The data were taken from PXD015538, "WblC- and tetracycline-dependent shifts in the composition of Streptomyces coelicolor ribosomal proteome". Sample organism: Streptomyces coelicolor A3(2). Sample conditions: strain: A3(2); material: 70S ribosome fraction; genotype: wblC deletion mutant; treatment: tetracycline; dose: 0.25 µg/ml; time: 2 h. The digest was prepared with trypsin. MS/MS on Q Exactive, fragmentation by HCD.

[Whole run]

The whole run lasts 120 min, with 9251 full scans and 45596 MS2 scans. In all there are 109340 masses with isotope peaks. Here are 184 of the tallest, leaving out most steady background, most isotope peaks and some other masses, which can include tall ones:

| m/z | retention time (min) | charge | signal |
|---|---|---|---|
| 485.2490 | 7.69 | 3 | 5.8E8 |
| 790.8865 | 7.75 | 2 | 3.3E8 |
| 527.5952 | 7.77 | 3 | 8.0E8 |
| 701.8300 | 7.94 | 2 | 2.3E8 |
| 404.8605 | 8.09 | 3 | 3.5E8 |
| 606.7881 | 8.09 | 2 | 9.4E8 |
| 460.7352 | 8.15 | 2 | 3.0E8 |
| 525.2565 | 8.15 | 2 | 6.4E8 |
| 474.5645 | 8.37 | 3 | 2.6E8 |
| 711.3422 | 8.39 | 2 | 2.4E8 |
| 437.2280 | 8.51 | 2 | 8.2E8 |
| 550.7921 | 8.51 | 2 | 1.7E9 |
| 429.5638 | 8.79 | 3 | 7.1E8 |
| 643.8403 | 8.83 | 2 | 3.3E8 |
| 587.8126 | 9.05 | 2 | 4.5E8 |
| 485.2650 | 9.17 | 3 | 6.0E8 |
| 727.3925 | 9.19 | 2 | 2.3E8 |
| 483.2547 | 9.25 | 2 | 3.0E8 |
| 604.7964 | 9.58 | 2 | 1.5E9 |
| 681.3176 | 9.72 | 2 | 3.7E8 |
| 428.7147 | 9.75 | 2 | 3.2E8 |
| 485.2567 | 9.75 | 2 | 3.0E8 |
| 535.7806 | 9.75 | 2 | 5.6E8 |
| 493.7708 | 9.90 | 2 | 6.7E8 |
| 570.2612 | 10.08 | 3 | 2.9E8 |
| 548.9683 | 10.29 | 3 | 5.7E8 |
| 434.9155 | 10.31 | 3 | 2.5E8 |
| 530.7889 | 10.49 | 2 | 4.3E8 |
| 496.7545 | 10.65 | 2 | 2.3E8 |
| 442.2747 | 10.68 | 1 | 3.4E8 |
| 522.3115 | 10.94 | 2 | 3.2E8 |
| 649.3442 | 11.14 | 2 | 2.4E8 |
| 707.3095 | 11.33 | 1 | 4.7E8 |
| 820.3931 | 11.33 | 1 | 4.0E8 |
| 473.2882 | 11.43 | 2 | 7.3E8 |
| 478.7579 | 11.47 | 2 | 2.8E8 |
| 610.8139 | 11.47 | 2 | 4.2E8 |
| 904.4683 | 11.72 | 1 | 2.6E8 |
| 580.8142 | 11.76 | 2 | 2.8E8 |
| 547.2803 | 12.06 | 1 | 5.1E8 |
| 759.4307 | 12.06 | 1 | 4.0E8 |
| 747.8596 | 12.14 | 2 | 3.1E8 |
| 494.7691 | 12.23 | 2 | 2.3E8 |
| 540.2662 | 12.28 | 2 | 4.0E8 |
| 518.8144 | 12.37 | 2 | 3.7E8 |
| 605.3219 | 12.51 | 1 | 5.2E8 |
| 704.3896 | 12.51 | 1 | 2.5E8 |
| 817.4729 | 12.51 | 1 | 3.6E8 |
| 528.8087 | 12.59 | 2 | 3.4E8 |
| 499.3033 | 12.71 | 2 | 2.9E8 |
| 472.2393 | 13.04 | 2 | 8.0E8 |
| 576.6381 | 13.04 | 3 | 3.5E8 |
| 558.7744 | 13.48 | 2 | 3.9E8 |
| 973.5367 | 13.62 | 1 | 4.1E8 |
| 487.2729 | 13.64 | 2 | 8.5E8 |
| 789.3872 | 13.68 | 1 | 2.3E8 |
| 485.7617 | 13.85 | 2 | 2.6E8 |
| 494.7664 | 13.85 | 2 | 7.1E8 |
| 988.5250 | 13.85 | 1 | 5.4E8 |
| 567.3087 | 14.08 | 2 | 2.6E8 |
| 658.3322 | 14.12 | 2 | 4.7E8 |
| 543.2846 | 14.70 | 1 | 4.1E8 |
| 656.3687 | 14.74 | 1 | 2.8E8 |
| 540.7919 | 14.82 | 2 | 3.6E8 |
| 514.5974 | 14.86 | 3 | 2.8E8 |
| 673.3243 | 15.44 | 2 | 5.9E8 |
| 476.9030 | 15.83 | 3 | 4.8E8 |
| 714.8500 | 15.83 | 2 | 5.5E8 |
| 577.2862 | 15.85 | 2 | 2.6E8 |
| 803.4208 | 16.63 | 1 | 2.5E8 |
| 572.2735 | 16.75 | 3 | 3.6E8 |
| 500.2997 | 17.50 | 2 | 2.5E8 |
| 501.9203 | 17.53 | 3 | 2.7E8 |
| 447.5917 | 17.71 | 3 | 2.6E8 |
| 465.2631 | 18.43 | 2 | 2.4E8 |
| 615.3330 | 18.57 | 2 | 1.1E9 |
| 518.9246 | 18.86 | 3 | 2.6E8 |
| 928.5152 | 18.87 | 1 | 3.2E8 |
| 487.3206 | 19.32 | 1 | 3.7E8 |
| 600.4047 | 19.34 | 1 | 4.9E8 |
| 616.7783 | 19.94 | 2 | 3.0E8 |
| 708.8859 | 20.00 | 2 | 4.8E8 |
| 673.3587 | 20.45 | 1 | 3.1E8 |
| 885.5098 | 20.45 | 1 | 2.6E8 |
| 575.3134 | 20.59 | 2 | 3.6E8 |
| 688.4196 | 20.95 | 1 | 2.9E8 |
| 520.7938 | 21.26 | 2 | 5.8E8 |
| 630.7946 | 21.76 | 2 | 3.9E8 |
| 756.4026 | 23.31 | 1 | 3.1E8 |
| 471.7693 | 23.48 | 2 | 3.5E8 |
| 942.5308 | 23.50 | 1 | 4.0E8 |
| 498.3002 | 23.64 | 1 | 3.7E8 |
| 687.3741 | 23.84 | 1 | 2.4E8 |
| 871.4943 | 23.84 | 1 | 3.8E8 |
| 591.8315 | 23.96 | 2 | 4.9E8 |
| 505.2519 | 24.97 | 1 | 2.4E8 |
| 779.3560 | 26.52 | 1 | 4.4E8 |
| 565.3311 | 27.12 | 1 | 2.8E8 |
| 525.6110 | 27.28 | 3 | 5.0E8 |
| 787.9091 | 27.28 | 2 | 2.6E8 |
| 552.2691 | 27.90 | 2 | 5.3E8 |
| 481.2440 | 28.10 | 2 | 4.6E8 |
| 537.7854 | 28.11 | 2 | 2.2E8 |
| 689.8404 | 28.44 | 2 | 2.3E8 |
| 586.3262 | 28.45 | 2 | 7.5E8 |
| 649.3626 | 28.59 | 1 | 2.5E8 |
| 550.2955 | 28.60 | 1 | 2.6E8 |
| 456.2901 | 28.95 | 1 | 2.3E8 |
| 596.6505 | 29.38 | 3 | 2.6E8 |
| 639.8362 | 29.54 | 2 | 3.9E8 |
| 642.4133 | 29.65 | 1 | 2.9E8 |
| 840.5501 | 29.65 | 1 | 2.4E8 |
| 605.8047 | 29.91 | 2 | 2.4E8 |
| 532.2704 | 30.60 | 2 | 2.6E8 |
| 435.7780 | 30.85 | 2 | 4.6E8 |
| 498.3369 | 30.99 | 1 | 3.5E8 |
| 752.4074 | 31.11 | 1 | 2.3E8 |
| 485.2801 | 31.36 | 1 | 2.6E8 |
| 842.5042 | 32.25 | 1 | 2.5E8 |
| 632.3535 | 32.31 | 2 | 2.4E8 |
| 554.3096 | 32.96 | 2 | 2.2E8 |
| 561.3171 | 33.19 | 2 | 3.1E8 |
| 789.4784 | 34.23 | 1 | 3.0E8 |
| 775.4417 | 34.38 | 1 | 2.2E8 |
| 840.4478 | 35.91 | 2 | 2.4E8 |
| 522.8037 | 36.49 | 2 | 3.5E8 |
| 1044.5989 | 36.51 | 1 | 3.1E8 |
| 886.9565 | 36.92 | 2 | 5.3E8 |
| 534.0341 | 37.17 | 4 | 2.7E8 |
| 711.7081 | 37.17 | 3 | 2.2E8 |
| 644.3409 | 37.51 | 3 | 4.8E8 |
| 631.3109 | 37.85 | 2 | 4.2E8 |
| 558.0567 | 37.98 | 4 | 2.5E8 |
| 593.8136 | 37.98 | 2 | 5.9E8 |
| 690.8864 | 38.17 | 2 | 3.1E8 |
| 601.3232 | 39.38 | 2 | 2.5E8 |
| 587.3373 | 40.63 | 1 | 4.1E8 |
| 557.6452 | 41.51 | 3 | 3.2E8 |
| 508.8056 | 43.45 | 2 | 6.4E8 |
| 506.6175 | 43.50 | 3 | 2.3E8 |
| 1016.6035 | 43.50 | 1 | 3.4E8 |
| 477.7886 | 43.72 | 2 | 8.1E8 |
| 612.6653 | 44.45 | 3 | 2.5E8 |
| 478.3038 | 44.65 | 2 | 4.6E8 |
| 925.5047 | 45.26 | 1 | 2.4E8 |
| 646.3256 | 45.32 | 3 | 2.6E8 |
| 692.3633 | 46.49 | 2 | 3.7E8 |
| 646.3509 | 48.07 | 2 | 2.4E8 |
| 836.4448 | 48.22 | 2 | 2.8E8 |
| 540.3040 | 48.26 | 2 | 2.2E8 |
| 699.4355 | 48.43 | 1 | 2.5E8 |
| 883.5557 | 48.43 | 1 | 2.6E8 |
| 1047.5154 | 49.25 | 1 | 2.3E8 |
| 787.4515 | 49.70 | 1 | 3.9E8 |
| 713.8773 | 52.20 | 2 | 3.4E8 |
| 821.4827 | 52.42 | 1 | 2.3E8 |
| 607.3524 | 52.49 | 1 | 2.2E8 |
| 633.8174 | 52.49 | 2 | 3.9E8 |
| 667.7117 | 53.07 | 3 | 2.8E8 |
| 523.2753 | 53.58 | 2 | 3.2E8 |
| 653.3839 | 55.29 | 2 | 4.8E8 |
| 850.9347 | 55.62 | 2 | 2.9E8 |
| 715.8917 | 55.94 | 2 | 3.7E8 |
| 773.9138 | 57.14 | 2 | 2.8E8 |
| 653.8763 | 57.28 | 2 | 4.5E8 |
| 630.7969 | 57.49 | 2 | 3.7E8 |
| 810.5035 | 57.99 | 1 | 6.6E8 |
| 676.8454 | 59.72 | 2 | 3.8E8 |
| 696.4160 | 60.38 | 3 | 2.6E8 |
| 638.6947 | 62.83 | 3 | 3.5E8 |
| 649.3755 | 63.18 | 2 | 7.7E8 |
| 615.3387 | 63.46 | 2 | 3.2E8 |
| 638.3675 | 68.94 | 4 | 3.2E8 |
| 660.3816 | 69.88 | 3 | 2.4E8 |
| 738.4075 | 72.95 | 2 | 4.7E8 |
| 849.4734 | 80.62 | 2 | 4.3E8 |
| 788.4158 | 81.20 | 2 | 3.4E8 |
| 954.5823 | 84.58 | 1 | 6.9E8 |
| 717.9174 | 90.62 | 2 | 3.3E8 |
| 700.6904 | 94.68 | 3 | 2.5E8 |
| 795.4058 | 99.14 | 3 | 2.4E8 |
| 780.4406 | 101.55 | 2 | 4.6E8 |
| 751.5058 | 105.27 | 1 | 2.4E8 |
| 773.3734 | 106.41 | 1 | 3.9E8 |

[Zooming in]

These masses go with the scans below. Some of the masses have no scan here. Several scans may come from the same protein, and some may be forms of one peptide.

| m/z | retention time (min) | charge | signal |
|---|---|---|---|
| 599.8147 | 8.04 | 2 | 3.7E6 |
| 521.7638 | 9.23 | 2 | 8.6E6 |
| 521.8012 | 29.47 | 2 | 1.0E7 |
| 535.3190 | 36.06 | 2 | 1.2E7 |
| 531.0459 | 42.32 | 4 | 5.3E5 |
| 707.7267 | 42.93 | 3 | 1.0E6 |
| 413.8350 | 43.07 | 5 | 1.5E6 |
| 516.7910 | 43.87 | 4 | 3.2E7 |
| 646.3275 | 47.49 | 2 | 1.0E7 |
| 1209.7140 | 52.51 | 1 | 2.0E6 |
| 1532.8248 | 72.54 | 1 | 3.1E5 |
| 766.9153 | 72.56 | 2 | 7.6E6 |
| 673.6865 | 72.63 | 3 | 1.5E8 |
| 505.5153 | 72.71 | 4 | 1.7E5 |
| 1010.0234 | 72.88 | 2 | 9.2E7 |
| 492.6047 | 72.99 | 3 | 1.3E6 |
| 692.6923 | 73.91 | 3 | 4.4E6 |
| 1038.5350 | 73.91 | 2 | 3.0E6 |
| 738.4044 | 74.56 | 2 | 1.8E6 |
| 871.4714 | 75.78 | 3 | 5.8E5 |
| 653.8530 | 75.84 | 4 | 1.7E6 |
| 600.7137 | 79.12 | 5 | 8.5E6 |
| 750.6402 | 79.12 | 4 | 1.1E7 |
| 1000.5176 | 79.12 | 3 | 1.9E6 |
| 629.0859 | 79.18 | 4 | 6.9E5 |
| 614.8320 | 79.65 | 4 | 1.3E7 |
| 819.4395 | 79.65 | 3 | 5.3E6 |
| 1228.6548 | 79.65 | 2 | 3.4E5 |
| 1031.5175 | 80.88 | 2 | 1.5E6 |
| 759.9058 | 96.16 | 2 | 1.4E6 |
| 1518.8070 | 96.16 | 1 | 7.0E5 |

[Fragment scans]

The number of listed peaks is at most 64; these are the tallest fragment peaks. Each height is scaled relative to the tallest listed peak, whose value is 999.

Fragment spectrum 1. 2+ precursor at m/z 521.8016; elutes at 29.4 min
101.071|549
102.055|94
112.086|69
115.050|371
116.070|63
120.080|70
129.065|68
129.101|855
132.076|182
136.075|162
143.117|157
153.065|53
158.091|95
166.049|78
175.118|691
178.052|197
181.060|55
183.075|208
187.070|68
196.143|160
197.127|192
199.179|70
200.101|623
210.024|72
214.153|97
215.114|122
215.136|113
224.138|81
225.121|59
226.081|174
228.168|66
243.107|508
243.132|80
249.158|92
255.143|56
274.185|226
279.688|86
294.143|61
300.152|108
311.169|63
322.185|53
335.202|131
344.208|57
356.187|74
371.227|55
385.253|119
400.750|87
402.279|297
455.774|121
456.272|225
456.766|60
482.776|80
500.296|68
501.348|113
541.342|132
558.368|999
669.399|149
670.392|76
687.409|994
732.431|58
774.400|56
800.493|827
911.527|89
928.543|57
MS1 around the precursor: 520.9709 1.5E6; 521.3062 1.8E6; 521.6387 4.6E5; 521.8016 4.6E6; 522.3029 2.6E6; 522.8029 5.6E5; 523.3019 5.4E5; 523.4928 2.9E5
Annotated peaks: y1 175.118, y2 274.185, y3 402.279, y4 501.348, y5 558.368, y5^2+ 279.688, y6 687.409, y6^2+ 344.208, y7 800.493, y7^2+ 400.750, y8 928.543, b1 115.050, b2 243.107, b3 356.187, y1-NH3 158.091, y3-NH3 385.253, y5-NH3 541.342, y6-H2O 669.399, y6-H2O^2+ 335.202, y8-NH3 911.527, y8-H2O^2+ 455.774, b2-NH3 226.081, a2 215.114, EG internal 187.070, LE-CO internal 215.136, LE-H2O internal 225.121, VK internal 228.168, LE internal 243.132, LEG internal 300.152, imm. Q 101.071, imm. E 102.055, imm. R-NH3 112.086
Peptide: (carb)-AQLEGVKVR (probable, 90%)
Protein: Large ribosomal subunit protein bL9 (rplI, Q9X8U5)

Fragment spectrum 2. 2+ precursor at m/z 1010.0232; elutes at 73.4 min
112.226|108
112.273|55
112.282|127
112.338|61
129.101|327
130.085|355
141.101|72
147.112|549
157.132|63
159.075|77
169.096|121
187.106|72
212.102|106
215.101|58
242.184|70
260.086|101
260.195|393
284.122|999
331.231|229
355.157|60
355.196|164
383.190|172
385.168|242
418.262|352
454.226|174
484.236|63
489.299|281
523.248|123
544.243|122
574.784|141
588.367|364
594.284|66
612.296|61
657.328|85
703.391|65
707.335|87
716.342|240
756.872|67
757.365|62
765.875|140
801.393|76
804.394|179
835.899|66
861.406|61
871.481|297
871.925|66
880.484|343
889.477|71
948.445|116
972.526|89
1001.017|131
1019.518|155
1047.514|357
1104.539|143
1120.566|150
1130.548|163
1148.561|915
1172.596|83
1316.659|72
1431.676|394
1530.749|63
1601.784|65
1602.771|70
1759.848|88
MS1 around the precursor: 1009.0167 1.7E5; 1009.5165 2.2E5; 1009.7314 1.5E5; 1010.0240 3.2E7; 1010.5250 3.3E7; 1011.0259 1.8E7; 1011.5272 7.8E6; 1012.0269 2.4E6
Annotated peaks: y1 147.112, y2 260.195, y3 331.231, y4 418.262, y5 489.299, y6 588.367, y7 703.391, y9 871.481, y10 972.526, y18^2+ 880.484, b3 260.086, b6 544.243, b7 657.328, b8 804.394, b10 948.445, b11 1047.514, b12 1148.561, b12^2+ 574.784, b14 1316.659, b15 1431.676, b15^2+ 716.342, b16 1530.749, b16^2+ 765.875, b17 1601.784, b17^2+ 801.393, b19 1759.848, y1-H2O 129.101, y1-NH3 130.085, y2-H2O 242.184, b12-H2O 1130.548, b15-H2O^2+ 707.335, b16-H2O^2+ 756.872, b16-NH3^2+ 757.365, b18-H2O^2+ 835.899, a11 1019.518, a12 1120.566, precursor-H2O^2+ 1001.017, PA-CO internal 141.101, AS internal 159.075, PA internal 169.096, SV internal 187.106, DV internal 215.101, PAD internal 284.122, PADV internal 383.190, TPAD internal 385.168, PADVA internal 454.226
Peptide: SGDAGRLFGSVTPADVASAIK (secure, 99%)
Protein: Large ribosomal subunit protein bL9 (rplI, Q9X8U5)

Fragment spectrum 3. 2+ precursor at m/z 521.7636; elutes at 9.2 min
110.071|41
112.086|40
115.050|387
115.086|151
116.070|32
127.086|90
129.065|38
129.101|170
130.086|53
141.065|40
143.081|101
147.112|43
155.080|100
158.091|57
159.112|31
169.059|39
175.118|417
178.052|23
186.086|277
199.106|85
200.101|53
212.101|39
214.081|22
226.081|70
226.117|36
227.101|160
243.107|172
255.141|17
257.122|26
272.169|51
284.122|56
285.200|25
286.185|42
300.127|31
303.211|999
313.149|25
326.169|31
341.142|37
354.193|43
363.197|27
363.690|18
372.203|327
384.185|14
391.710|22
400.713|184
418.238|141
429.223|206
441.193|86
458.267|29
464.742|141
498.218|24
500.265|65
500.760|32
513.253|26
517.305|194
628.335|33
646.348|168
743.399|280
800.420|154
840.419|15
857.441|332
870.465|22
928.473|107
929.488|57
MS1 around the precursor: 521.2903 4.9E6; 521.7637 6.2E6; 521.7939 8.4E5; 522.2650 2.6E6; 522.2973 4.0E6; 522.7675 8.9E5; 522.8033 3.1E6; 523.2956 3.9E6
Annotated peaks: y1 175.118, y2 303.211, y3 418.238, y4 517.305, y5 646.348, y6 743.399, y6^2+ 372.203, y7 800.420, y7^2+ 400.713, y8 857.441, y8^2+ 429.223, y9 928.473, y9^2+ 464.742, b1 115.050, b2 186.086, b3 243.107, b4 300.127, y2-H2O 285.200, y2-NH3 286.185, y5-H2O 628.335, y6-H2O^2+ 363.197, y6-NH3^2+ 363.690, y7-H2O^2+ 391.710, y8-NH3 840.419, a2 158.091, precursor-NH3^2+ 513.253, GP-CO internal 127.086, AG internal 129.065, GP internal 155.080, PE-CO internal 199.106, GGP internal 212.101, PE internal 227.101, GPE internal 284.122, PEV internal 326.169, GGPE internal 341.142, PEVD internal 441.193, imm. R-NH3 112.086
Peptide: (carb)-AAGGPEVDKR (probable, 90%)
Protein: Large ribosomal subunit protein bL9 (rplI, Q9X8U5)

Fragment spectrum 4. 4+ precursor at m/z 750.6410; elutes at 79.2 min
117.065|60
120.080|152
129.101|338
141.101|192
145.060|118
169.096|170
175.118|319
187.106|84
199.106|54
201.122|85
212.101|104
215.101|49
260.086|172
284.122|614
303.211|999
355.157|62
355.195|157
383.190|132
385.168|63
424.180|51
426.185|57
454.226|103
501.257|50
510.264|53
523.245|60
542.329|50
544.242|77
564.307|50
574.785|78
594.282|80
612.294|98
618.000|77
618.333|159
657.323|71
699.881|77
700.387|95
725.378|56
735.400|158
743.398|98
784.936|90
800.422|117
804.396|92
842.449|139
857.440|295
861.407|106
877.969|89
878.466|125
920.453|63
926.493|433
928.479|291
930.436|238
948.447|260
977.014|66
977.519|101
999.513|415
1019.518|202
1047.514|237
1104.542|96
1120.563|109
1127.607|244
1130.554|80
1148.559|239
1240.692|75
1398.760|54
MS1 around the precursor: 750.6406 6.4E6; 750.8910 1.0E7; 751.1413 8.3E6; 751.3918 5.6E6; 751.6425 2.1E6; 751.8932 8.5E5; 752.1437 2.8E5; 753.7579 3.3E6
Compared with scan 2, this peptide measures about 980.50 Da heavier. Shared peaks include that scan's b3, b6, b7, b8, b10, b11, b12 and b12^2+. Shifted by that mass: scan 2's y1 to 1127.607 (y11 here), y2 to 1240.692 (y12 here), y4 to 1398.760 (y14 here).
Annotated peaks: y1 175.118, y2 303.211, y6 743.398, y7 800.422, y8 857.440, y9 928.479, y10 999.513, y11 1127.607, y11^2+ 564.307, y12 1240.692, y14 1398.760, y14^2+ 699.881, y15^2+ 735.400, y16^2+ 784.936, y17^2+ 842.449, y18^2+ 877.969, y19^2+ 926.493, y19^3+ 618.000, y20^2+ 977.014, b2 145.060, b3 260.086, b6 544.242, b7 657.323, b8 804.396, b9 861.407, b10 948.447, b11 1047.514, b12 1148.559, b12^2+ 574.785, b10-H2O 930.436, b12-H2O 1130.554, b25-NH3^2+ 1120.563, a2 117.065, a10 920.453, a11 1019.518, PA-CO internal 141.101, PA internal 169.096, SV internal 187.106, TP internal 199.106, VT internal 201.122, GGP internal 212.101, DV internal 215.101, PAD internal 284.122, PADV internal 383.190, TPAD internal 385.168, PADVA internal 454.226, imm. F 120.080, y19^3+ isotope 618.333, y14^2+ isotope 700.387, y18^2+ isotope 878.466, y20^2+ isotope 977.519
Peptide: SGDAGRLFGSVTPADVASAIKAAGGPEVDKR (secure, 99%)
Protein: Large ribosomal subunit protein bL9 (rplI, Q9X8U5)

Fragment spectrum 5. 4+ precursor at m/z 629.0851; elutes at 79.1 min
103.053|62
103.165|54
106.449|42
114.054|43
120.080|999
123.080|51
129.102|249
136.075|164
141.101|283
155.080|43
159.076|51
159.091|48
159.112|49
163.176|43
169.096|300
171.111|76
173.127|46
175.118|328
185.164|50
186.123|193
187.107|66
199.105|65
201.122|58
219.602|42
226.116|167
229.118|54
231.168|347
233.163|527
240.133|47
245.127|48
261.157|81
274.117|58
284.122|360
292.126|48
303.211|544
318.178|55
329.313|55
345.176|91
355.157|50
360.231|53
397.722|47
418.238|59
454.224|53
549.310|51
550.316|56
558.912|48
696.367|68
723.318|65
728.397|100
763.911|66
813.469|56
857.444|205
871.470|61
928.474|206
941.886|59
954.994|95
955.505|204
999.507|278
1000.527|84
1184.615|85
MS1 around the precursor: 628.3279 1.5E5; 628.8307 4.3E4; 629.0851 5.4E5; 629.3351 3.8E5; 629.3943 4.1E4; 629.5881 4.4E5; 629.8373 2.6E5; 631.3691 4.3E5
Against scan 4, the neutral mass is about 486.22 Da lighter. Shared peaks include that scan's y1, y2, y8, y9 and y10. Shifted by that mass: that scan's b8 to 318.178 (b3 here).
Annotated peaks: y1 175.118, y2 303.211, y3 418.238, y8 857.444, y9 928.474, y10 999.507, y11 1184.615, y14^2+ 728.397, y15^2+ 763.911, y19^2+ 954.994, b2 261.157, b3 318.178, a2 233.163, PA-CO internal 141.101, GP internal 155.080, AS internal 159.076, SV-CO internal 159.112, PA internal 169.096, VA internal 171.111, VT-CO internal 173.127, SV internal 187.107, TP internal 199.105, VT internal 201.122, EV internal 229.118, FGS-H2O internal 274.117, PAD internal 284.122, FGS internal 292.126, GSVT internal 345.176, PADVA internal 454.224, imm. F 120.080
Peptide: LFGSVTPADVASAIK(cam)AAGGPEVDKR (favoured, 70%)
Protein: Large ribosomal subunit protein bL9 (rplI, Q9X8U5), if the peptide is right

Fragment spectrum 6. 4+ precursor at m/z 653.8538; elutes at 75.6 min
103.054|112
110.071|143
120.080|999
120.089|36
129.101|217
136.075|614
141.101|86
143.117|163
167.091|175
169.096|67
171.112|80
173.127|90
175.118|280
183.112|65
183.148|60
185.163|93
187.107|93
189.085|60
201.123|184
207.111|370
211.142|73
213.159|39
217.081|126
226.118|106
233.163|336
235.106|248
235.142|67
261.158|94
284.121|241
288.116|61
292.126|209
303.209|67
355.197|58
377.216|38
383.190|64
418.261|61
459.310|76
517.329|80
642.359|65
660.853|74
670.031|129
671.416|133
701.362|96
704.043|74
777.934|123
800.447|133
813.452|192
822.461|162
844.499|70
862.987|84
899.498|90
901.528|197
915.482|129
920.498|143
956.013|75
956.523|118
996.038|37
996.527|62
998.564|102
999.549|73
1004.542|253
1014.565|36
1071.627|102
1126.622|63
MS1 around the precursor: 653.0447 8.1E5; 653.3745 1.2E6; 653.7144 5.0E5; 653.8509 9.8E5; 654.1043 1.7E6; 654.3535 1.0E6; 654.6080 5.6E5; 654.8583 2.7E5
Annotated peaks: y1 175.118, y3 459.310, y7 899.498, y8 956.523, y12^2+ 642.359, y15^2+ 777.934, y16^2+ 813.452, y17^2+ 862.987, y18^2+ 920.498, y19^2+ 956.013, y20^2+ 1004.542, y20^3+ 670.031, b2 261.158, y20-NH3^2+ 996.038, a2 233.163, PAD internal 284.121, FGS internal 292.126, PADV internal 383.190, imm. F 120.080
Peptide: LFGSVTPADVASAIKAAGGPEVDKRR (secure, 99%)
Protein: Large ribosomal subunit protein bL9 (rplI, Q9X8U5)

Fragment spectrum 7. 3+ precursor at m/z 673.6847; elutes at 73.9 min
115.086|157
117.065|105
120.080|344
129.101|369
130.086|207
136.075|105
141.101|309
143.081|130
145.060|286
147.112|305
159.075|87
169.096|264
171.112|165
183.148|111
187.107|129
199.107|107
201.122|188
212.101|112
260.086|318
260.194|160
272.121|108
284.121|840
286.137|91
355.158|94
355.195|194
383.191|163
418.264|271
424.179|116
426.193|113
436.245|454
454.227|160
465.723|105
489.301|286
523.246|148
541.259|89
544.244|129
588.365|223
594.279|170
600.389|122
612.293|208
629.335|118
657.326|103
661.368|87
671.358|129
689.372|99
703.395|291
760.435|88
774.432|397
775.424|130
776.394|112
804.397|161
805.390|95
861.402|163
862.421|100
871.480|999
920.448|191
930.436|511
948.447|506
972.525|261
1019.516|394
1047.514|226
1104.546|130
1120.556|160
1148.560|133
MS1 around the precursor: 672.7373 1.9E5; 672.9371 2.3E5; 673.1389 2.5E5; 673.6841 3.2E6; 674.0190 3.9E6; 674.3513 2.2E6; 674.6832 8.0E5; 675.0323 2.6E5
Same neutral mass as scan 2, at another charge. Recurring here: that scan's y1, y2, y4, y5, y6, y7, y9 and y10.
Annotated peaks: y1 147.112, y2 260.194, y4 418.264, y5 489.301, y6 588.365, y7 703.395, y8 774.432, y9 871.480, y9^2+ 436.245, y10 972.525, b2 145.060, b3 260.086, b6 544.244, b7 657.326, b8 804.397, b10 948.447, b11 1047.514, b12 1148.560, y1-H2O 129.101, y1-NH3 130.086, y4-NH3^2+ 201.122, b10-H2O 930.436, b10-H2O^2+ 465.723, a2 117.065, a7 629.335, a8 776.394, a10 920.448, a11 1019.516, PA-CO internal 141.101, AS internal 159.075, PA internal 169.096, VA internal 171.112, SV internal 187.107, TP internal 199.107, PAD internal 284.121, ADV internal 286.137, PADV internal 383.191, PADVA internal 454.227, PADVAS internal 541.259, imm. F 120.080
Peptide: SGDAGRLFGSVTPADVASAIK (secure, 99%)
Protein: Large ribosomal subunit protein bL9 (rplI, Q9X8U5)

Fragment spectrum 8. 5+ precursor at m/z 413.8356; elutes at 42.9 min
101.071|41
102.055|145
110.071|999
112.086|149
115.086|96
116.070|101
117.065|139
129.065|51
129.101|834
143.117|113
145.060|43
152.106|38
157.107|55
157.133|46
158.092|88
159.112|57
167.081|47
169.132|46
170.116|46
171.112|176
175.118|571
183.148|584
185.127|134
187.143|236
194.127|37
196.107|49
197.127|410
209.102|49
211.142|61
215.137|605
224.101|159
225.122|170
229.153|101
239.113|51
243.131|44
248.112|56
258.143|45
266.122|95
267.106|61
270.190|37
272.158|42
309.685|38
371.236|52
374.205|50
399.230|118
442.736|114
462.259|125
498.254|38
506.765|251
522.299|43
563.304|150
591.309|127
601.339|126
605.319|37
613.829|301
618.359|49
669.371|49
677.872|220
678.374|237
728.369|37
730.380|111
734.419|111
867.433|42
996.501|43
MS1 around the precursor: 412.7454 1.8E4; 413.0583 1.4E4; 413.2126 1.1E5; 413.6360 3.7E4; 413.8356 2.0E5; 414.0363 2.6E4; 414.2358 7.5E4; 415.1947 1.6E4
Annotated peaks: no ion series assigned
Peptide: unassigned

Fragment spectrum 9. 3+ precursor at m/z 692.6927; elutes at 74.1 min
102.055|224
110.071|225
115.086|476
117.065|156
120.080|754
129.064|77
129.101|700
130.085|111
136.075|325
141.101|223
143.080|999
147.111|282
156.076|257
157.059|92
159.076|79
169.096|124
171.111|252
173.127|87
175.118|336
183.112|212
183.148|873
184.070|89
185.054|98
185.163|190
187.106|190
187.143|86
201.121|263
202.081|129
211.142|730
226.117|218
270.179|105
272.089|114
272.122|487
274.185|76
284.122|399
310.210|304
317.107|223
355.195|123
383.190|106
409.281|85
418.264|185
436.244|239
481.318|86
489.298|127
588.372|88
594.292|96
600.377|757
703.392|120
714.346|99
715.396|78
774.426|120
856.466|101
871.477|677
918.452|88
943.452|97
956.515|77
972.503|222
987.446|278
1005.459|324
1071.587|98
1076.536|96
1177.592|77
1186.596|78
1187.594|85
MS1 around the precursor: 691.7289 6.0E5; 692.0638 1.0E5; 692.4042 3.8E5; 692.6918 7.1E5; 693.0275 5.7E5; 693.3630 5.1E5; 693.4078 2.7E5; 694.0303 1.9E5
Relative to scan 7, this peptide measures about 57.02 Da heavier. The peaks in common include that scan's y1, y4, y5, y6, y7, y8, y9 and y9^2+. Moved by the same mass: that scan's b2 to 202.081, b3 to 317.107, b7 to 714.346, b10 to 1005.459.
Annotated peaks: y1 147.111, y4 418.264, y5 489.298, y6 588.372, y7 703.392, y8 774.426, y9 871.477, y9^2+ 436.244, y11 1071.587, b2 202.081, b3 317.107, b7 714.346, b9 918.452, b10 1005.459, y1-H2O 129.101, y1-NH3 130.085, y4-NH3^2+ 201.121, b2-H2O 184.070, b10-H2O 987.446, b12-H2O^2+ 594.292, a1 117.065, PAD internal 284.122, PADV internal 383.190, imm. F 120.080
Peptide: (cam)-SGDAGRLFGSVTPADVASAIK (favoured, 70%)
Protein: Large ribosomal subunit protein bL9 (rplI, Q9X8U5), if the peptide is right

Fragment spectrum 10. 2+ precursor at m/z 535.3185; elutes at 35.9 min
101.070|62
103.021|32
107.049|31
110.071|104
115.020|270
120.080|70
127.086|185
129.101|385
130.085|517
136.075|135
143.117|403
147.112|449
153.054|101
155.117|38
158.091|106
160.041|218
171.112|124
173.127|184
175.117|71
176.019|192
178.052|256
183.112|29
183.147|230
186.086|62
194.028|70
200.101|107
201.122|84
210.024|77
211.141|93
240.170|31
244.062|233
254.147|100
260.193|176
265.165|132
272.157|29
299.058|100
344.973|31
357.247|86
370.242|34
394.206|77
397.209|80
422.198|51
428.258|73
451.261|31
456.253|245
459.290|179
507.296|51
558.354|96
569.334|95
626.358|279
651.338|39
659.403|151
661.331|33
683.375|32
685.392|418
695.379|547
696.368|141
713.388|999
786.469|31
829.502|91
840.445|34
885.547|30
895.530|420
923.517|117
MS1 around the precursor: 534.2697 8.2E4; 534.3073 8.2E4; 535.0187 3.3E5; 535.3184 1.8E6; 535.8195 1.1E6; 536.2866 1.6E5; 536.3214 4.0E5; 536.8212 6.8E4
Annotated peaks: y1 147.112, y2 260.193, y3 357.247, b3 456.253, b4 569.334, b5 626.358, b6 713.388, b8 923.517, y1-H2O 129.101, y1-NH3 130.085, b6-H2O 695.379, b6-NH3 696.368, b7-NH3^2+ 397.209, a3 428.258, a6 685.392, a8 895.530
Peptide: (cam)-RIELGSPIK (uncertain, 50%) or RIE(cam)LGSPIK (outside chance, 10%)
The site of the modification is ambiguous.
Protein: Large ribosomal subunit protein bL9 (rplI, Q9X8U5), if the peptide is right

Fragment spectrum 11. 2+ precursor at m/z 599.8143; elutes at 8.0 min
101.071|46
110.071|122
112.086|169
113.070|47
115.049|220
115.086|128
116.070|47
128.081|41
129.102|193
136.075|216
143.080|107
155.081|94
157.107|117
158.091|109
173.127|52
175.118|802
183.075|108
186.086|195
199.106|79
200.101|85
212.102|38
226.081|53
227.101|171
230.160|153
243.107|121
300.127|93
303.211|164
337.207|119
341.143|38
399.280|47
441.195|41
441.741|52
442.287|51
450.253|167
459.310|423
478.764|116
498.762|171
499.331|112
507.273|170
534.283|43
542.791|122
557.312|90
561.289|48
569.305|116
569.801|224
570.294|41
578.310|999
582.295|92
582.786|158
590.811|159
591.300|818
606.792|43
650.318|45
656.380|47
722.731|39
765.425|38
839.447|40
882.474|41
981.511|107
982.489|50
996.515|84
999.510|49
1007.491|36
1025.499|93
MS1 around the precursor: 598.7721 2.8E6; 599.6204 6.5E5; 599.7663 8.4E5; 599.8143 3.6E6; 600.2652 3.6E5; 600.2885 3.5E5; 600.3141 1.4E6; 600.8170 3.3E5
Relative to scan 3, the neutral mass is about 156.10 Da heavier. The peaks in common include that scan's b1, b2, b3, b4 and y1. Shifted by that mass, divided by the ion's charge: scan 3's y2 to 459.310 (y3 here), y6^2+ to 450.253 (y7^2+ here), y7^2+ to 478.764 (y8^2+ here), y8^2+ to 507.273 (y9^2+ here), y9^2+ to 542.791 (y10^2+ here).
Annotated peaks: y1 175.118, y3 459.310, y5^2+ 337.207, y7^2+ 450.253, y8^2+ 478.764, y9^2+ 507.273, y10^2+ 542.791, b1 115.049, b2 186.086, b3 243.107, b4 300.127, y1-H2O 157.107, y3-NH3 442.287, y4-NH3 557.312, y5-NH3 656.380, y7-NH3 882.474, y7-NH3^2+ 441.741, y9-NH3 996.515, y9-NH3^2+ 498.762, y10-NH3^2+ 534.283, b10-NH3 1007.491, a2 158.091, precursor-H2O^2+ 590.811, precursor-NH3^2+ 591.300, GP internal 155.081, PE-CO internal 199.106, GGP internal 212.102, PE internal 227.101, GGPE internal 341.143, PEVD internal 441.195, imm. R-NH3 112.086
Peptide: (carb)-AAGGPEVDKRR (probable, 90%)
Protein: Large ribosomal subunit protein bL9 (rplI, Q9X8U5)

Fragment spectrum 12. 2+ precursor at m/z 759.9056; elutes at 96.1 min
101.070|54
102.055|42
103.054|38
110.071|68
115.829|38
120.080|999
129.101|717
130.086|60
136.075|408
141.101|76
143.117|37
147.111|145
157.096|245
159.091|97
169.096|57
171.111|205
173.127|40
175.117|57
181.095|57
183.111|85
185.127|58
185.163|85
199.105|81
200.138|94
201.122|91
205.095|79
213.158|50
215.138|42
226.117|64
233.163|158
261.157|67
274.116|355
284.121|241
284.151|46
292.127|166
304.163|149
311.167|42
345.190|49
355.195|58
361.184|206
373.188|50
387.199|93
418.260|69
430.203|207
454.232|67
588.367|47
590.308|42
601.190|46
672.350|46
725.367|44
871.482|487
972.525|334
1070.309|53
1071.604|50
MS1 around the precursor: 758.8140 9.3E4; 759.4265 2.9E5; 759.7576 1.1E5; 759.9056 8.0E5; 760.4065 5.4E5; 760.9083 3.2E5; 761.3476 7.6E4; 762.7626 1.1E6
Relative to scan 2, this peptide measures about 500.24 Da lighter. The peaks in common include that scan's y1, y4, y6, y9 and y10. Moved by the same mass: scan 2's b7 to 157.096 (b1 here), b8 to 304.163 (b2 here).
Annotated peaks: y1 147.111, y4 418.260, y6 588.367, y9 871.482, y10 972.525, y11 1071.604, b1 157.096, b2 304.163, b3 361.184, y1-NH3 130.086, b4-H2O 430.203, a1 129.101, PA-CO internal 141.101, VA-CO internal 143.117, PA internal 169.096, VA internal 171.111, VT-CO internal 173.127, TP-H2O internal 181.095, VT-H2O internal 183.111, AI internal 185.127, TP internal 199.105, VT internal 201.122, FG internal 205.095, FGS-H2O internal 274.116, PAD internal 284.121, FGS internal 292.127, imm. F 120.080
Peptide: (carb)-LFGSVTPADVASAIK (probable, 90%)
Protein: Large ribosomal subunit protein bL9 (rplI, Q9X8U5)

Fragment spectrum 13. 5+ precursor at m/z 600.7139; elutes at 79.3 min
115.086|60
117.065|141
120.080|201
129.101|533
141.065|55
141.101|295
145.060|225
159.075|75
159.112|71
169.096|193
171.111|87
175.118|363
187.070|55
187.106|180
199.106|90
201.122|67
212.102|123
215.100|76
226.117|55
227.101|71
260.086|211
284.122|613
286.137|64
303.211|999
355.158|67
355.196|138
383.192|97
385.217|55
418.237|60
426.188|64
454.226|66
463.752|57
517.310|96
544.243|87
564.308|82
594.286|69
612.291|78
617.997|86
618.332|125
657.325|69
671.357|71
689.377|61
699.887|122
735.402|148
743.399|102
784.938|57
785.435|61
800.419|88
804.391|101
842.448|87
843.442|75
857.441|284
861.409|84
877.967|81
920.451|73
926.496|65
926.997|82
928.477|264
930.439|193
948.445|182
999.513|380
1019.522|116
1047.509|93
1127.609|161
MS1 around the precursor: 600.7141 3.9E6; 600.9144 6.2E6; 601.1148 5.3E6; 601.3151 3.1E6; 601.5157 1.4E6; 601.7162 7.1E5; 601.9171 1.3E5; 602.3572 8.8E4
Same neutral mass as scan 4, at another charge and at about the same time. Recurring here: scan 4's y11^2+, y14^2+, y15^2+, y16^2+, y17^2+, y18^2+, y19^2+ and y19^3+.
Annotated peaks: y1 175.118, y2 303.211, y3 418.237, y4 517.310, y6 743.399, y7 800.419, y8 857.441, y9 928.477, y10 999.513, y11 1127.609, y11^2+ 564.308, y14^2+ 699.887, y15^2+ 735.402, y16^2+ 784.938, y17^2+ 842.448, y18^2+ 877.967, y19^2+ 926.496, y19^3+ 617.997, b2 145.060, b3 260.086, b6 544.243, b7 657.325, b8 804.391, b9 861.409, b10 948.445, b11 1047.509, b10-H2O 930.439, a2 117.065, a10 920.451, a11 1019.522, AS-H2O internal 141.065, PA-CO internal 141.101, AS internal 159.075, SV-CO internal 159.112, PA internal 169.096, VA internal 171.111, DA internal 187.070, SV internal 187.106, TP internal 199.106, VT internal 201.122, GGP internal 212.102, DV internal 215.100, PE internal 227.101, PAD internal 284.122, ADV internal 286.137, PADV internal 383.192, PADVA internal 454.226, imm. F 120.080, y19^3+ isotope 618.332, y16^2+ isotope 785.435, y19^2+ isotope 926.997
Peptide: SGDAGRLFGSVTPADVASAIKAAGGPEVDKR (secure, 99%)
Protein: Large ribosomal subunit protein bL9 (rplI, Q9X8U5)

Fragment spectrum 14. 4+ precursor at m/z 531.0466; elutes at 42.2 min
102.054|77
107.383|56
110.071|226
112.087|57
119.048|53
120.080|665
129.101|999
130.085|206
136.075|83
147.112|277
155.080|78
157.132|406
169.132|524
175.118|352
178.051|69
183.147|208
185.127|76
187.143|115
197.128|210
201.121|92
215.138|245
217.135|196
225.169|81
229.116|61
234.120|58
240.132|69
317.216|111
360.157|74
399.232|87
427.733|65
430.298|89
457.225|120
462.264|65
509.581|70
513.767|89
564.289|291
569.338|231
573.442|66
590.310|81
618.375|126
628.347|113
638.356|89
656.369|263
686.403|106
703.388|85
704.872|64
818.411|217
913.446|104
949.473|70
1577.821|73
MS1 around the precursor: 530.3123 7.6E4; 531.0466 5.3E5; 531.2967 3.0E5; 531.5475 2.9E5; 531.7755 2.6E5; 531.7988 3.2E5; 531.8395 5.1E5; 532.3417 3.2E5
Annotated peaks: y1 175.118, y4 462.264, y8 913.446, y8^2+ 457.225, y9^2+ 513.767, y10^2+ 564.289, b3 399.232, b5 569.338, b6 656.369, b6-H2O 638.356, imm. E 102.054, imm. H 110.071, imm. R-NH3 112.087
Peptide: RIELGSPIKTLGAH(cam)ETSVR (favoured, 65%) or RIELGSPIKTLGAHE(cam)TSVR (outside chance, 5%)
The site of the modification is ambiguous.
Protein: Large ribosomal subunit protein bL9 (rplI, Q9X8U5), if the peptide is right

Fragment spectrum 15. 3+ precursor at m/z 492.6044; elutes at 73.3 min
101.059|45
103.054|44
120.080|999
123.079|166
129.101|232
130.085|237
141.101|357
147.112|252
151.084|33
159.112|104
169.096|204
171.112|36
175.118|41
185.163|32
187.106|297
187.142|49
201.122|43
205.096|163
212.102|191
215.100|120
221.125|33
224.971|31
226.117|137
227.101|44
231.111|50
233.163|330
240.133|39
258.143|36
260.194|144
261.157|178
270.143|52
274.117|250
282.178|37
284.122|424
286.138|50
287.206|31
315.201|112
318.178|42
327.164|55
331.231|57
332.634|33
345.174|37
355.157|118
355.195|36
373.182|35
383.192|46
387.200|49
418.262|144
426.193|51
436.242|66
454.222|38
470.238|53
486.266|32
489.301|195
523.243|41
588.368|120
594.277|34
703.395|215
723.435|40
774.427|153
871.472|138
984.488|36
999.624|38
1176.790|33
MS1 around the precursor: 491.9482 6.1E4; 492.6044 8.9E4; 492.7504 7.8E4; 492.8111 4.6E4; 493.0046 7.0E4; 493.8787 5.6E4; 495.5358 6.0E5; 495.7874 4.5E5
Relative to scan 12, the neutral mass is about 43.01 Da lighter. Recurring here: that scan's y1, y4, y6 and y9. Shifted by that mass: that scan's b2 to 261.157, b3 to 318.178.
Annotated peaks: y1 147.112, y2 260.194, y3 331.231, y4 418.262, y5 489.301, y6 588.368, y7 703.395, y8 774.427, y9 871.472, y9^2+ 436.242, b2 261.157, b3 318.178, y1-H2O 129.101, y1-NH3 130.085, y4-NH3^2+ 201.122, b4-H2O 387.200, b5-H2O 486.266, a2 233.163, PA-CO internal 141.101, SV-CO internal 159.112, PA internal 169.096, VA internal 171.112, SV internal 187.106, FG internal 205.096, DV internal 215.100, VAS-H2O internal 240.133, VAS internal 258.143, TPA internal 270.143, PAD internal 284.122, ADV internal 286.138, GSVT internal 345.174, PADVA internal 454.222, imm. F 120.080
Peptide: LFGSVTPADVASAIK (secure, 99%)
Protein: Large ribosomal subunit protein bL9 (rplI, Q9X8U5)

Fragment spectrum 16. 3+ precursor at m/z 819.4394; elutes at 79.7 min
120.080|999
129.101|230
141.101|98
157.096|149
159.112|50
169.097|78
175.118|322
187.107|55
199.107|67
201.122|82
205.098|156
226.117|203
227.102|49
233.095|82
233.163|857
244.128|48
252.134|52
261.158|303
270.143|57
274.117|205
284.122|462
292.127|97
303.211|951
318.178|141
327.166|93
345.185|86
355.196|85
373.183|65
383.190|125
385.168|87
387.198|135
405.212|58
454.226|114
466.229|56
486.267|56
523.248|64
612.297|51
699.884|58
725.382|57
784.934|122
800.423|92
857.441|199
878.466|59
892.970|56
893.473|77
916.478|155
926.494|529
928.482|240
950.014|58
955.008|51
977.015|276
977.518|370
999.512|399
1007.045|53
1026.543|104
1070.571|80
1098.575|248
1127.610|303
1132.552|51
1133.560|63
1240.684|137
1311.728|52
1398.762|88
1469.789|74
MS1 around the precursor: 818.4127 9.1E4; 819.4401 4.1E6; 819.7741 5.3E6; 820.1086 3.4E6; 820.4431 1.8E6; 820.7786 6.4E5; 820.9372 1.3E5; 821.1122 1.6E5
Against scan 6, this peptide measures about 156.09 Da lighter. The peaks in common include that scan's b2 and y1. Shifted by that mass, divided by the ion's charge: scan 6's y3 to 303.211 (y2 here), y8 to 800.423 (y7 here), y15^2+ to 699.884 (y14^2+ here), y17^2+ to 784.934 (y16^2+ here), y20^2+ to 926.494 (y19^2+ here).
Annotated peaks: y1 175.118, y2 303.211, y7 800.423, y8 857.441, y9 928.482, y10 999.512, y11 1127.610, y12 1240.684, y13 1311.728, y14 1398.762, y14^2+ 699.884, y15 1469.789, y16^2+ 784.934, y19^2+ 926.494, y20^2+ 977.015, y21^2+ 1026.543, y23^2+ 1098.575, b2 261.158, b3 318.178, b4 405.212, y6-H2O 725.382, b4-H2O 387.198, b5-H2O 486.267, a2 233.163, PA-CO internal 141.101, SV-CO internal 159.112, PA internal 169.097, SV internal 187.107, TP internal 199.107, VT internal 201.122, PE internal 227.102, DK internal 244.128, TPA-H2O internal 252.134, TPA internal 270.143, FGS-H2O internal 274.117, PAD internal 284.122, FGS internal 292.127, PADV internal 383.190, TPAD internal 385.168, PADVA internal 454.226, imm. F 120.080, y20^2+ isotope 977.518
Peptide: LFGSVTPADVASAIKAAGGPEVDKR (secure, 99%)
Protein: Large ribosomal subunit protein bL9 (rplI, Q9X8U5)

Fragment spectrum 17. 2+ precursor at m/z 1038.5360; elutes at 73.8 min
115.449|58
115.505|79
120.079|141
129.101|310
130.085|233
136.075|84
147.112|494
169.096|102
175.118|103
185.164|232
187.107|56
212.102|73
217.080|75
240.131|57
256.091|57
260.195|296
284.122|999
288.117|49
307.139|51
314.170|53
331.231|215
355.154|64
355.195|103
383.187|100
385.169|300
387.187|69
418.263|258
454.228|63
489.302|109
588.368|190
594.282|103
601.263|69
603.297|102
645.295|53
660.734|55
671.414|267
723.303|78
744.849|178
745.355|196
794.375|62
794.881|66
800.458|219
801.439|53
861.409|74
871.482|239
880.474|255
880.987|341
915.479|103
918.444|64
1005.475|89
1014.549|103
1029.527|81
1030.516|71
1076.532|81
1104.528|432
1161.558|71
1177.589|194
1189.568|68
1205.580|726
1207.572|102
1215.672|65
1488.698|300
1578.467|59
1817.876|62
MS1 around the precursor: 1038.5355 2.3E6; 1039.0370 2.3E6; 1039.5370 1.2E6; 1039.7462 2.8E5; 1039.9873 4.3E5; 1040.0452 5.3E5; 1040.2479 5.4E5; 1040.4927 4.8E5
Annotated peaks: y1 147.112, y2 260.195, y3 331.231, y4 418.263, y5 489.302, y6 588.368, y9 871.482, y13 1215.672, y18^2+ 880.474, b6 601.263, b8 861.409, b9 918.444, b10 1005.475, b11 1104.528, b12 1205.580, b12^2+ 603.297, b15 1488.698, b15^2+ 744.849, b16^2+ 794.375, y1-H2O 129.101, y1-NH3 130.085, b12-H2O^2+ 594.282, a12 1177.589, precursor-H2O^2+ 1029.527, PA internal 169.096, SV internal 187.107, PAD internal 284.122, PADV internal 383.187, TPAD internal 385.169, PADVA internal 454.228, imm. F 120.079, b15^2+ isotope 745.355, b16^2+ isotope 794.881
Peptide: (cam)-SGDAGRLFGSVTPADVASAIK (uncertain, 40%) or SGD(cam)AGRLFGSVTPADVASAIK (outside chance, 20%)
The site of the modification is ambiguous.
Protein: Large ribosomal subunit protein bL9 (rplI, Q9X8U5), if the peptide is right

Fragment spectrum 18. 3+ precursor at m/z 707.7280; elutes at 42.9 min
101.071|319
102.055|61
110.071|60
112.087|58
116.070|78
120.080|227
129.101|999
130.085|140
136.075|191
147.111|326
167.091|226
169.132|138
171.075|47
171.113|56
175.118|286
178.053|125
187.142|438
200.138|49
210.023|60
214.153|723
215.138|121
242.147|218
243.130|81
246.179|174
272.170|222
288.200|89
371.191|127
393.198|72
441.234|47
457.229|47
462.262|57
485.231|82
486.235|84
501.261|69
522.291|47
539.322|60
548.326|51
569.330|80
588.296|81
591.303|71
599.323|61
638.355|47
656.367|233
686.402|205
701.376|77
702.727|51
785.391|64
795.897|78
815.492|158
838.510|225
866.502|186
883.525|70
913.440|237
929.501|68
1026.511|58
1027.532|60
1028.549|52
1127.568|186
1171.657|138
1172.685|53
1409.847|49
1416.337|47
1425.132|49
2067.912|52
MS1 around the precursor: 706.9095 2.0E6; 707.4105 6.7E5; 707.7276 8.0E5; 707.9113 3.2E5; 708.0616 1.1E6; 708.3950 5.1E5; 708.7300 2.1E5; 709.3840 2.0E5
Annotated peaks: y1 175.118, y4 462.262, y5 591.303, y6 785.391, y6^2+ 393.198, y8 913.440, y8^2+ 457.229, y9 1026.511, y10 1127.568, b5 569.330, b6 656.367, b8 866.502, b10^2+ 548.326, b6-H2O 638.355, b10-H2O^2+ 539.322, a8 838.510, imm. E 102.055, imm. H 110.071, imm. R-NH3 112.087
Peptide: RIELGSPIKTLGAH(cam)ETSVR (favoured, 75%)
Protein: Large ribosomal subunit protein bL9 (rplI, Q9X8U5), if the peptide is right

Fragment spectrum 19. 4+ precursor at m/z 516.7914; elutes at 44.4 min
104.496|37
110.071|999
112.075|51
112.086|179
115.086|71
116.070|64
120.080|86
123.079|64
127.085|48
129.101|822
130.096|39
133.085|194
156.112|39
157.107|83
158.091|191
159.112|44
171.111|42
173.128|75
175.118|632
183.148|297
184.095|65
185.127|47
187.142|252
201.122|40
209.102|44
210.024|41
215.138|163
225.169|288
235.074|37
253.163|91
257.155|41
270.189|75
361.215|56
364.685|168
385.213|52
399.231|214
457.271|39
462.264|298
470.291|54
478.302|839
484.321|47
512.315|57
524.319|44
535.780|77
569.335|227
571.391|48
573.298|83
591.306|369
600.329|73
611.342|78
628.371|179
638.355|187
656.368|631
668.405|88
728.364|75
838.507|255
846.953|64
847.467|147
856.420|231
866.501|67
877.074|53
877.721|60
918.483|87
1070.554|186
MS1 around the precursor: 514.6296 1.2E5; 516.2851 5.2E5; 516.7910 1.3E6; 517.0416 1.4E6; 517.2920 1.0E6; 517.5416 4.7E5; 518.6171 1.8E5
Annotated peaks: y1 175.118, y3 361.215, y4 462.264, y5 591.306, y6 728.364, y6^2+ 364.685, y8 856.420, y10 1070.554, y10^2+ 535.780, b2 270.189, b3 399.231, b4 512.315, b5 569.335, b6 656.368, b8 866.501, y1-H2O 157.107, y1-NH3 158.091, y2-NH3 257.155, y5-H2O 573.298, b2-NH3 253.163, b2-NH3^2+ 127.085, b6-H2O 638.355, a4 484.321, a6 628.371, a8 838.507, LG internal 171.111, TL-CO internal 187.142, AH internal 209.102, TL internal 215.138, imm. H 110.071, imm. R-NH3 112.086
Peptide: RIELGSPIKTLGAHETSVR (secure, 99%)
Protein: Large ribosomal subunit protein bL9 (rplI, Q9X8U5)

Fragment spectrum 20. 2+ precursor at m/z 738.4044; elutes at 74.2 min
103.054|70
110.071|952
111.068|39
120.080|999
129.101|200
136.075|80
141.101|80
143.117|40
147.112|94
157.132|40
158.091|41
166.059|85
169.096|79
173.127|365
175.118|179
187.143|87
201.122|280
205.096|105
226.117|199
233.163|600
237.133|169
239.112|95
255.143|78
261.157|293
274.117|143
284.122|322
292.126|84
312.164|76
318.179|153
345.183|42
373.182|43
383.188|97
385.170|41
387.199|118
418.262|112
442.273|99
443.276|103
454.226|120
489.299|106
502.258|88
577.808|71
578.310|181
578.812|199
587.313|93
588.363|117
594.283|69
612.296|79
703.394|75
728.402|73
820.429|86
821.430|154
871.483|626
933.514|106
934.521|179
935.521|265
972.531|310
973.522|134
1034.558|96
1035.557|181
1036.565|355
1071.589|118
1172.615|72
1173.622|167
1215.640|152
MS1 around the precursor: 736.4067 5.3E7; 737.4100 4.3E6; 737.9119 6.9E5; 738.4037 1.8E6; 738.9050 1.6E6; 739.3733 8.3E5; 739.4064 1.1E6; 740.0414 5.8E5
The same neutral mass as scan 15, in a different charge state. The peaks in common include that scan's b2, b3, y1, y4, y5, y6, y7 and y9.
Annotated peaks: y1 147.112, y4 418.262, y5 489.299, y6 588.363, y7 703.394, y9 871.483, y10 972.531, y11 1071.589, y13 1215.640, b2 261.157, b3 318.179, y1-H2O 129.101, b4-H2O 387.199, b6-H2O 587.313, a2 233.163, FGS-H2O internal 274.117, PAD internal 284.122, FGS internal 292.126, PADV internal 383.188, TPAD internal 385.170, PADVA internal 454.226, imm. F 120.080
Peptide: LFGSVTPADVASAIK (secure, 99%)
Protein: Large ribosomal subunit protein bL9 (rplI, Q9X8U5)

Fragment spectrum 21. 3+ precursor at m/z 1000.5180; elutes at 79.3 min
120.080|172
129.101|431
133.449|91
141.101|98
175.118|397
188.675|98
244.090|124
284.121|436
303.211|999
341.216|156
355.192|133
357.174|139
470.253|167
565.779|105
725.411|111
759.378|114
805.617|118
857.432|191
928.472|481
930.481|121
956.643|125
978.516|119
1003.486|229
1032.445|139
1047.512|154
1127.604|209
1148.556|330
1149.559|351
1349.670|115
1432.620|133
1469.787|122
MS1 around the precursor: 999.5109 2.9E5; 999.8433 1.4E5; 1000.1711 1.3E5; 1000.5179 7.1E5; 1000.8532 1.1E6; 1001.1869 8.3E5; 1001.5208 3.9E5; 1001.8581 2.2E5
Same neutral mass as scan 13, in a different charge state and at about the same time. Recurring here: scan 13's b11, y1, y2, y8, y9 and y11.
Annotated peaks: y1 175.118, y2 303.211, y8 857.432, y9 928.472, y11 1127.604, y15 1469.787, b11 1047.512, b12 1148.556, b12-H2O^2+ 565.779, GDA internal 244.090, PAD internal 284.121, ADVA internal 357.174, imm. F 120.080, b12 isotope 1149.559
Peptide: SGDAGRLFGSVTPADVASAIKAAGGPEVDKR (probable, 90%)
Protein: Large ribosomal subunit protein bL9 (rplI, Q9X8U5)

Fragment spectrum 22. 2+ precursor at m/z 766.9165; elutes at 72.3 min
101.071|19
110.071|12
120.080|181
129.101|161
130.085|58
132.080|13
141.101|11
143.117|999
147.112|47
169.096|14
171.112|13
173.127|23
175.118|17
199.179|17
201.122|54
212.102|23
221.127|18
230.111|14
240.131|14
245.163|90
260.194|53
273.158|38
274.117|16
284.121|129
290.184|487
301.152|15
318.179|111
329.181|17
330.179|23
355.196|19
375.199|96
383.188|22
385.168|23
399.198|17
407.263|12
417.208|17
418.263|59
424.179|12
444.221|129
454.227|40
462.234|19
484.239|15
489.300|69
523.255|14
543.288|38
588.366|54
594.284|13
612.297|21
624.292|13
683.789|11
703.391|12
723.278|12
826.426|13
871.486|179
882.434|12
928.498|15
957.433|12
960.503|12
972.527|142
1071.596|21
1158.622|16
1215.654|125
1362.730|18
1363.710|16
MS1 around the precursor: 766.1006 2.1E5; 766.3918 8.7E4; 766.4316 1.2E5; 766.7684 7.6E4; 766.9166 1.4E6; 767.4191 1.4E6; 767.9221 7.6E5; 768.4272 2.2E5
Against scan 20, the neutral mass is about 57.02 Da heavier. Recurring here: that scan's y4, y5, y6, y7, y9, y10, y11 and y13. Shifted by that mass: scan 20's b2 to 318.179, b3 to 375.199.
Annotated peaks: y1 147.112, y2 260.194, y4 418.263, y5 489.300, y6 588.366, y7 703.391, y9 871.486, y10 972.527, y11 1071.596, y12 1158.622, y13 1215.654, y14 1362.730, b1 171.112, b2 318.179, b3 375.199, b4 462.234, y1-H2O 129.101, y1-NH3 130.085, b4-H2O 444.221, b5-H2O 543.288, a1 143.117, a2 290.184, PA-CO internal 141.101, PA internal 169.096, VT-CO internal 173.127, VT internal 201.122, ASA-H2O internal 212.102, ASA internal 230.111, PAD internal 284.121, VASA internal 329.181, PADV internal 383.188, TPAD internal 385.168, PADVA internal 454.227, imm. F 120.080
Peptide: (cam)-LFGSVTPADVASAIK (probable, 90%)
Protein: Large ribosomal subunit protein bL9 (rplI, Q9X8U5)

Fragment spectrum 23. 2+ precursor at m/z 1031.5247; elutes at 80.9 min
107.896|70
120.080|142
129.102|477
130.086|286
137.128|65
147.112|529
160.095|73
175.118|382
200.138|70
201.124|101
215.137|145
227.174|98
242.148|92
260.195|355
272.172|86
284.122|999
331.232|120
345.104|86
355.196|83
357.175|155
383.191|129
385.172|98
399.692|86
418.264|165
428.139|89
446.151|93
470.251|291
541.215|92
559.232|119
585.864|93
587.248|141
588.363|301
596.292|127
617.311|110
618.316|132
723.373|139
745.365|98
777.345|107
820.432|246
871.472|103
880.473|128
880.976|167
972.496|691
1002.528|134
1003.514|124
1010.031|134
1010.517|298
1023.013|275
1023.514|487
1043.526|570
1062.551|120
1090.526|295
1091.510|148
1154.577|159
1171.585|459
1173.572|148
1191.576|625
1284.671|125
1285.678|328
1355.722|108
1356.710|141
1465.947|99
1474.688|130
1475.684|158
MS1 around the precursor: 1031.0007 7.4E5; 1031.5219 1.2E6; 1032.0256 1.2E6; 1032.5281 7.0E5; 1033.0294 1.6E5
Annotated peaks: y1 147.112, y2 260.195, y3 331.232, y4 418.264, y6 588.363, y9 871.472, y18^2+ 880.473, b6 587.248, b11 1090.526, b12 1191.576, b12^2+ 596.292, b15 1474.688, y1-H2O 129.102, y1-NH3 130.086, b12-H2O 1173.572, precursor-NH3^2+ 1023.013, PAD internal 284.122, ADVA internal 357.175, PADV internal 383.191, TPAD internal 385.172, imm. F 120.080, y18^2+ isotope 880.976, precursor-NH3^2+ isotope 1023.514, b15 isotope 1475.684
Peptide: (carb)-SGDAGRLFGSVTPADVASAIK (outside chance, 30%)
Protein: Large ribosomal subunit protein bL9 (rplI, Q9X8U5), if the peptide is right

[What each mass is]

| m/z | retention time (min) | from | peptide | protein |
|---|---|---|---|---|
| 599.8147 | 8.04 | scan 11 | (carb)-AAGGPEVDKRR | rplI |
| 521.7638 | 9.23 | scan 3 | (carb)-AAGGPEVDKR | rplI |
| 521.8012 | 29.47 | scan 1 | (carb)-AQLEGVKVR | rplI |
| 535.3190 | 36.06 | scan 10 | (cam)-RIELGSPIK (uncertain) | rplI, if the peptide is right |
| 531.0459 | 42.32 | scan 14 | RIELGSPIKTLGAH(cam)ETSVR (uncertain) | rplI, if the peptide is right |
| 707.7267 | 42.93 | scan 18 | RIELGSPIKTLGAH(cam)ETSVR (uncertain) | rplI, if the peptide is right |
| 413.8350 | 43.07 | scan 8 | unassigned | - |
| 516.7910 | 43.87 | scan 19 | RIELGSPIKTLGAHETSVR | rplI |
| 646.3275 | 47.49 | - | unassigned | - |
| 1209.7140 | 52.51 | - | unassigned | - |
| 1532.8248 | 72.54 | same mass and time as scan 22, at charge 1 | (cam)-LFGSVTPADVASAIK | rplI |
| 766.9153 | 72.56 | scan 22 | (cam)-LFGSVTPADVASAIK | rplI |
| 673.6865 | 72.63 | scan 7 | SGDAGRLFGSVTPADVASAIK | rplI |
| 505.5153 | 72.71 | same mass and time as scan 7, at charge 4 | SGDAGRLFGSVTPADVASAIK | rplI |
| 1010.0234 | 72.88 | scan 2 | SGDAGRLFGSVTPADVASAIK | rplI |
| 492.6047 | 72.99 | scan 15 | LFGSVTPADVASAIK | rplI |
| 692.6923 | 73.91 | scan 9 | (cam)-SGDAGRLFGSVTPADVASAIK (uncertain) | rplI, if the peptide is right |
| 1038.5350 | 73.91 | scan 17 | (cam)-SGDAGRLFGSVTPADVASAIK (only a guess) | rplI, if the peptide is right |
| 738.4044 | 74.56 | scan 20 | LFGSVTPADVASAIK | rplI |
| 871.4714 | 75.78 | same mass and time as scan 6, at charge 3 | LFGSVTPADVASAIKAAGGPEVDKRR | rplI |
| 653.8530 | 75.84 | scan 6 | LFGSVTPADVASAIKAAGGPEVDKRR | rplI |
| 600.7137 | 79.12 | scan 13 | SGDAGRLFGSVTPADVASAIKAAGGPEVDKR | rplI |
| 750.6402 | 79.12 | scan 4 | SGDAGRLFGSVTPADVASAIKAAGGPEVDKR | rplI |
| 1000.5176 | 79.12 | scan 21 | SGDAGRLFGSVTPADVASAIKAAGGPEVDKR | rplI |
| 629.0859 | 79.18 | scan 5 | LFGSVTPADVASAIK(cam)AAGGPEVDKR (uncertain) | rplI, if the peptide is right |
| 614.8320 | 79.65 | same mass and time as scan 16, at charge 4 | LFGSVTPADVASAIKAAGGPEVDKR | rplI |
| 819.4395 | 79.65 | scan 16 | LFGSVTPADVASAIKAAGGPEVDKR | rplI |
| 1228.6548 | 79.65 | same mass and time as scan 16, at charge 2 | LFGSVTPADVASAIKAAGGPEVDKR | rplI |
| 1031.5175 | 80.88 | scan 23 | (carb)-SGDAGRLFGSVTPADVASAIK (only a guess) | rplI, if the peptide is right |
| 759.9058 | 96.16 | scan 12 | (carb)-LFGSVTPADVASAIK | rplI |
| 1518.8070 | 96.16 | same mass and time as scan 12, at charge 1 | (carb)-LFGSVTPADVASAIK | rplI |

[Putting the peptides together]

- Scans 1, 2, 3, 4, 6, 7, 11, 12, 13, 15, 16, 19, 20, 21 and 22: 9 peptides of Large ribosomal subunit protein bL9 (rplI, Q9X8U5). These scans cover residues 70-78 and 83-132 of its 148 residues. Scans 5, 9, 10, 14, 17, 18 and 23 may belong here too.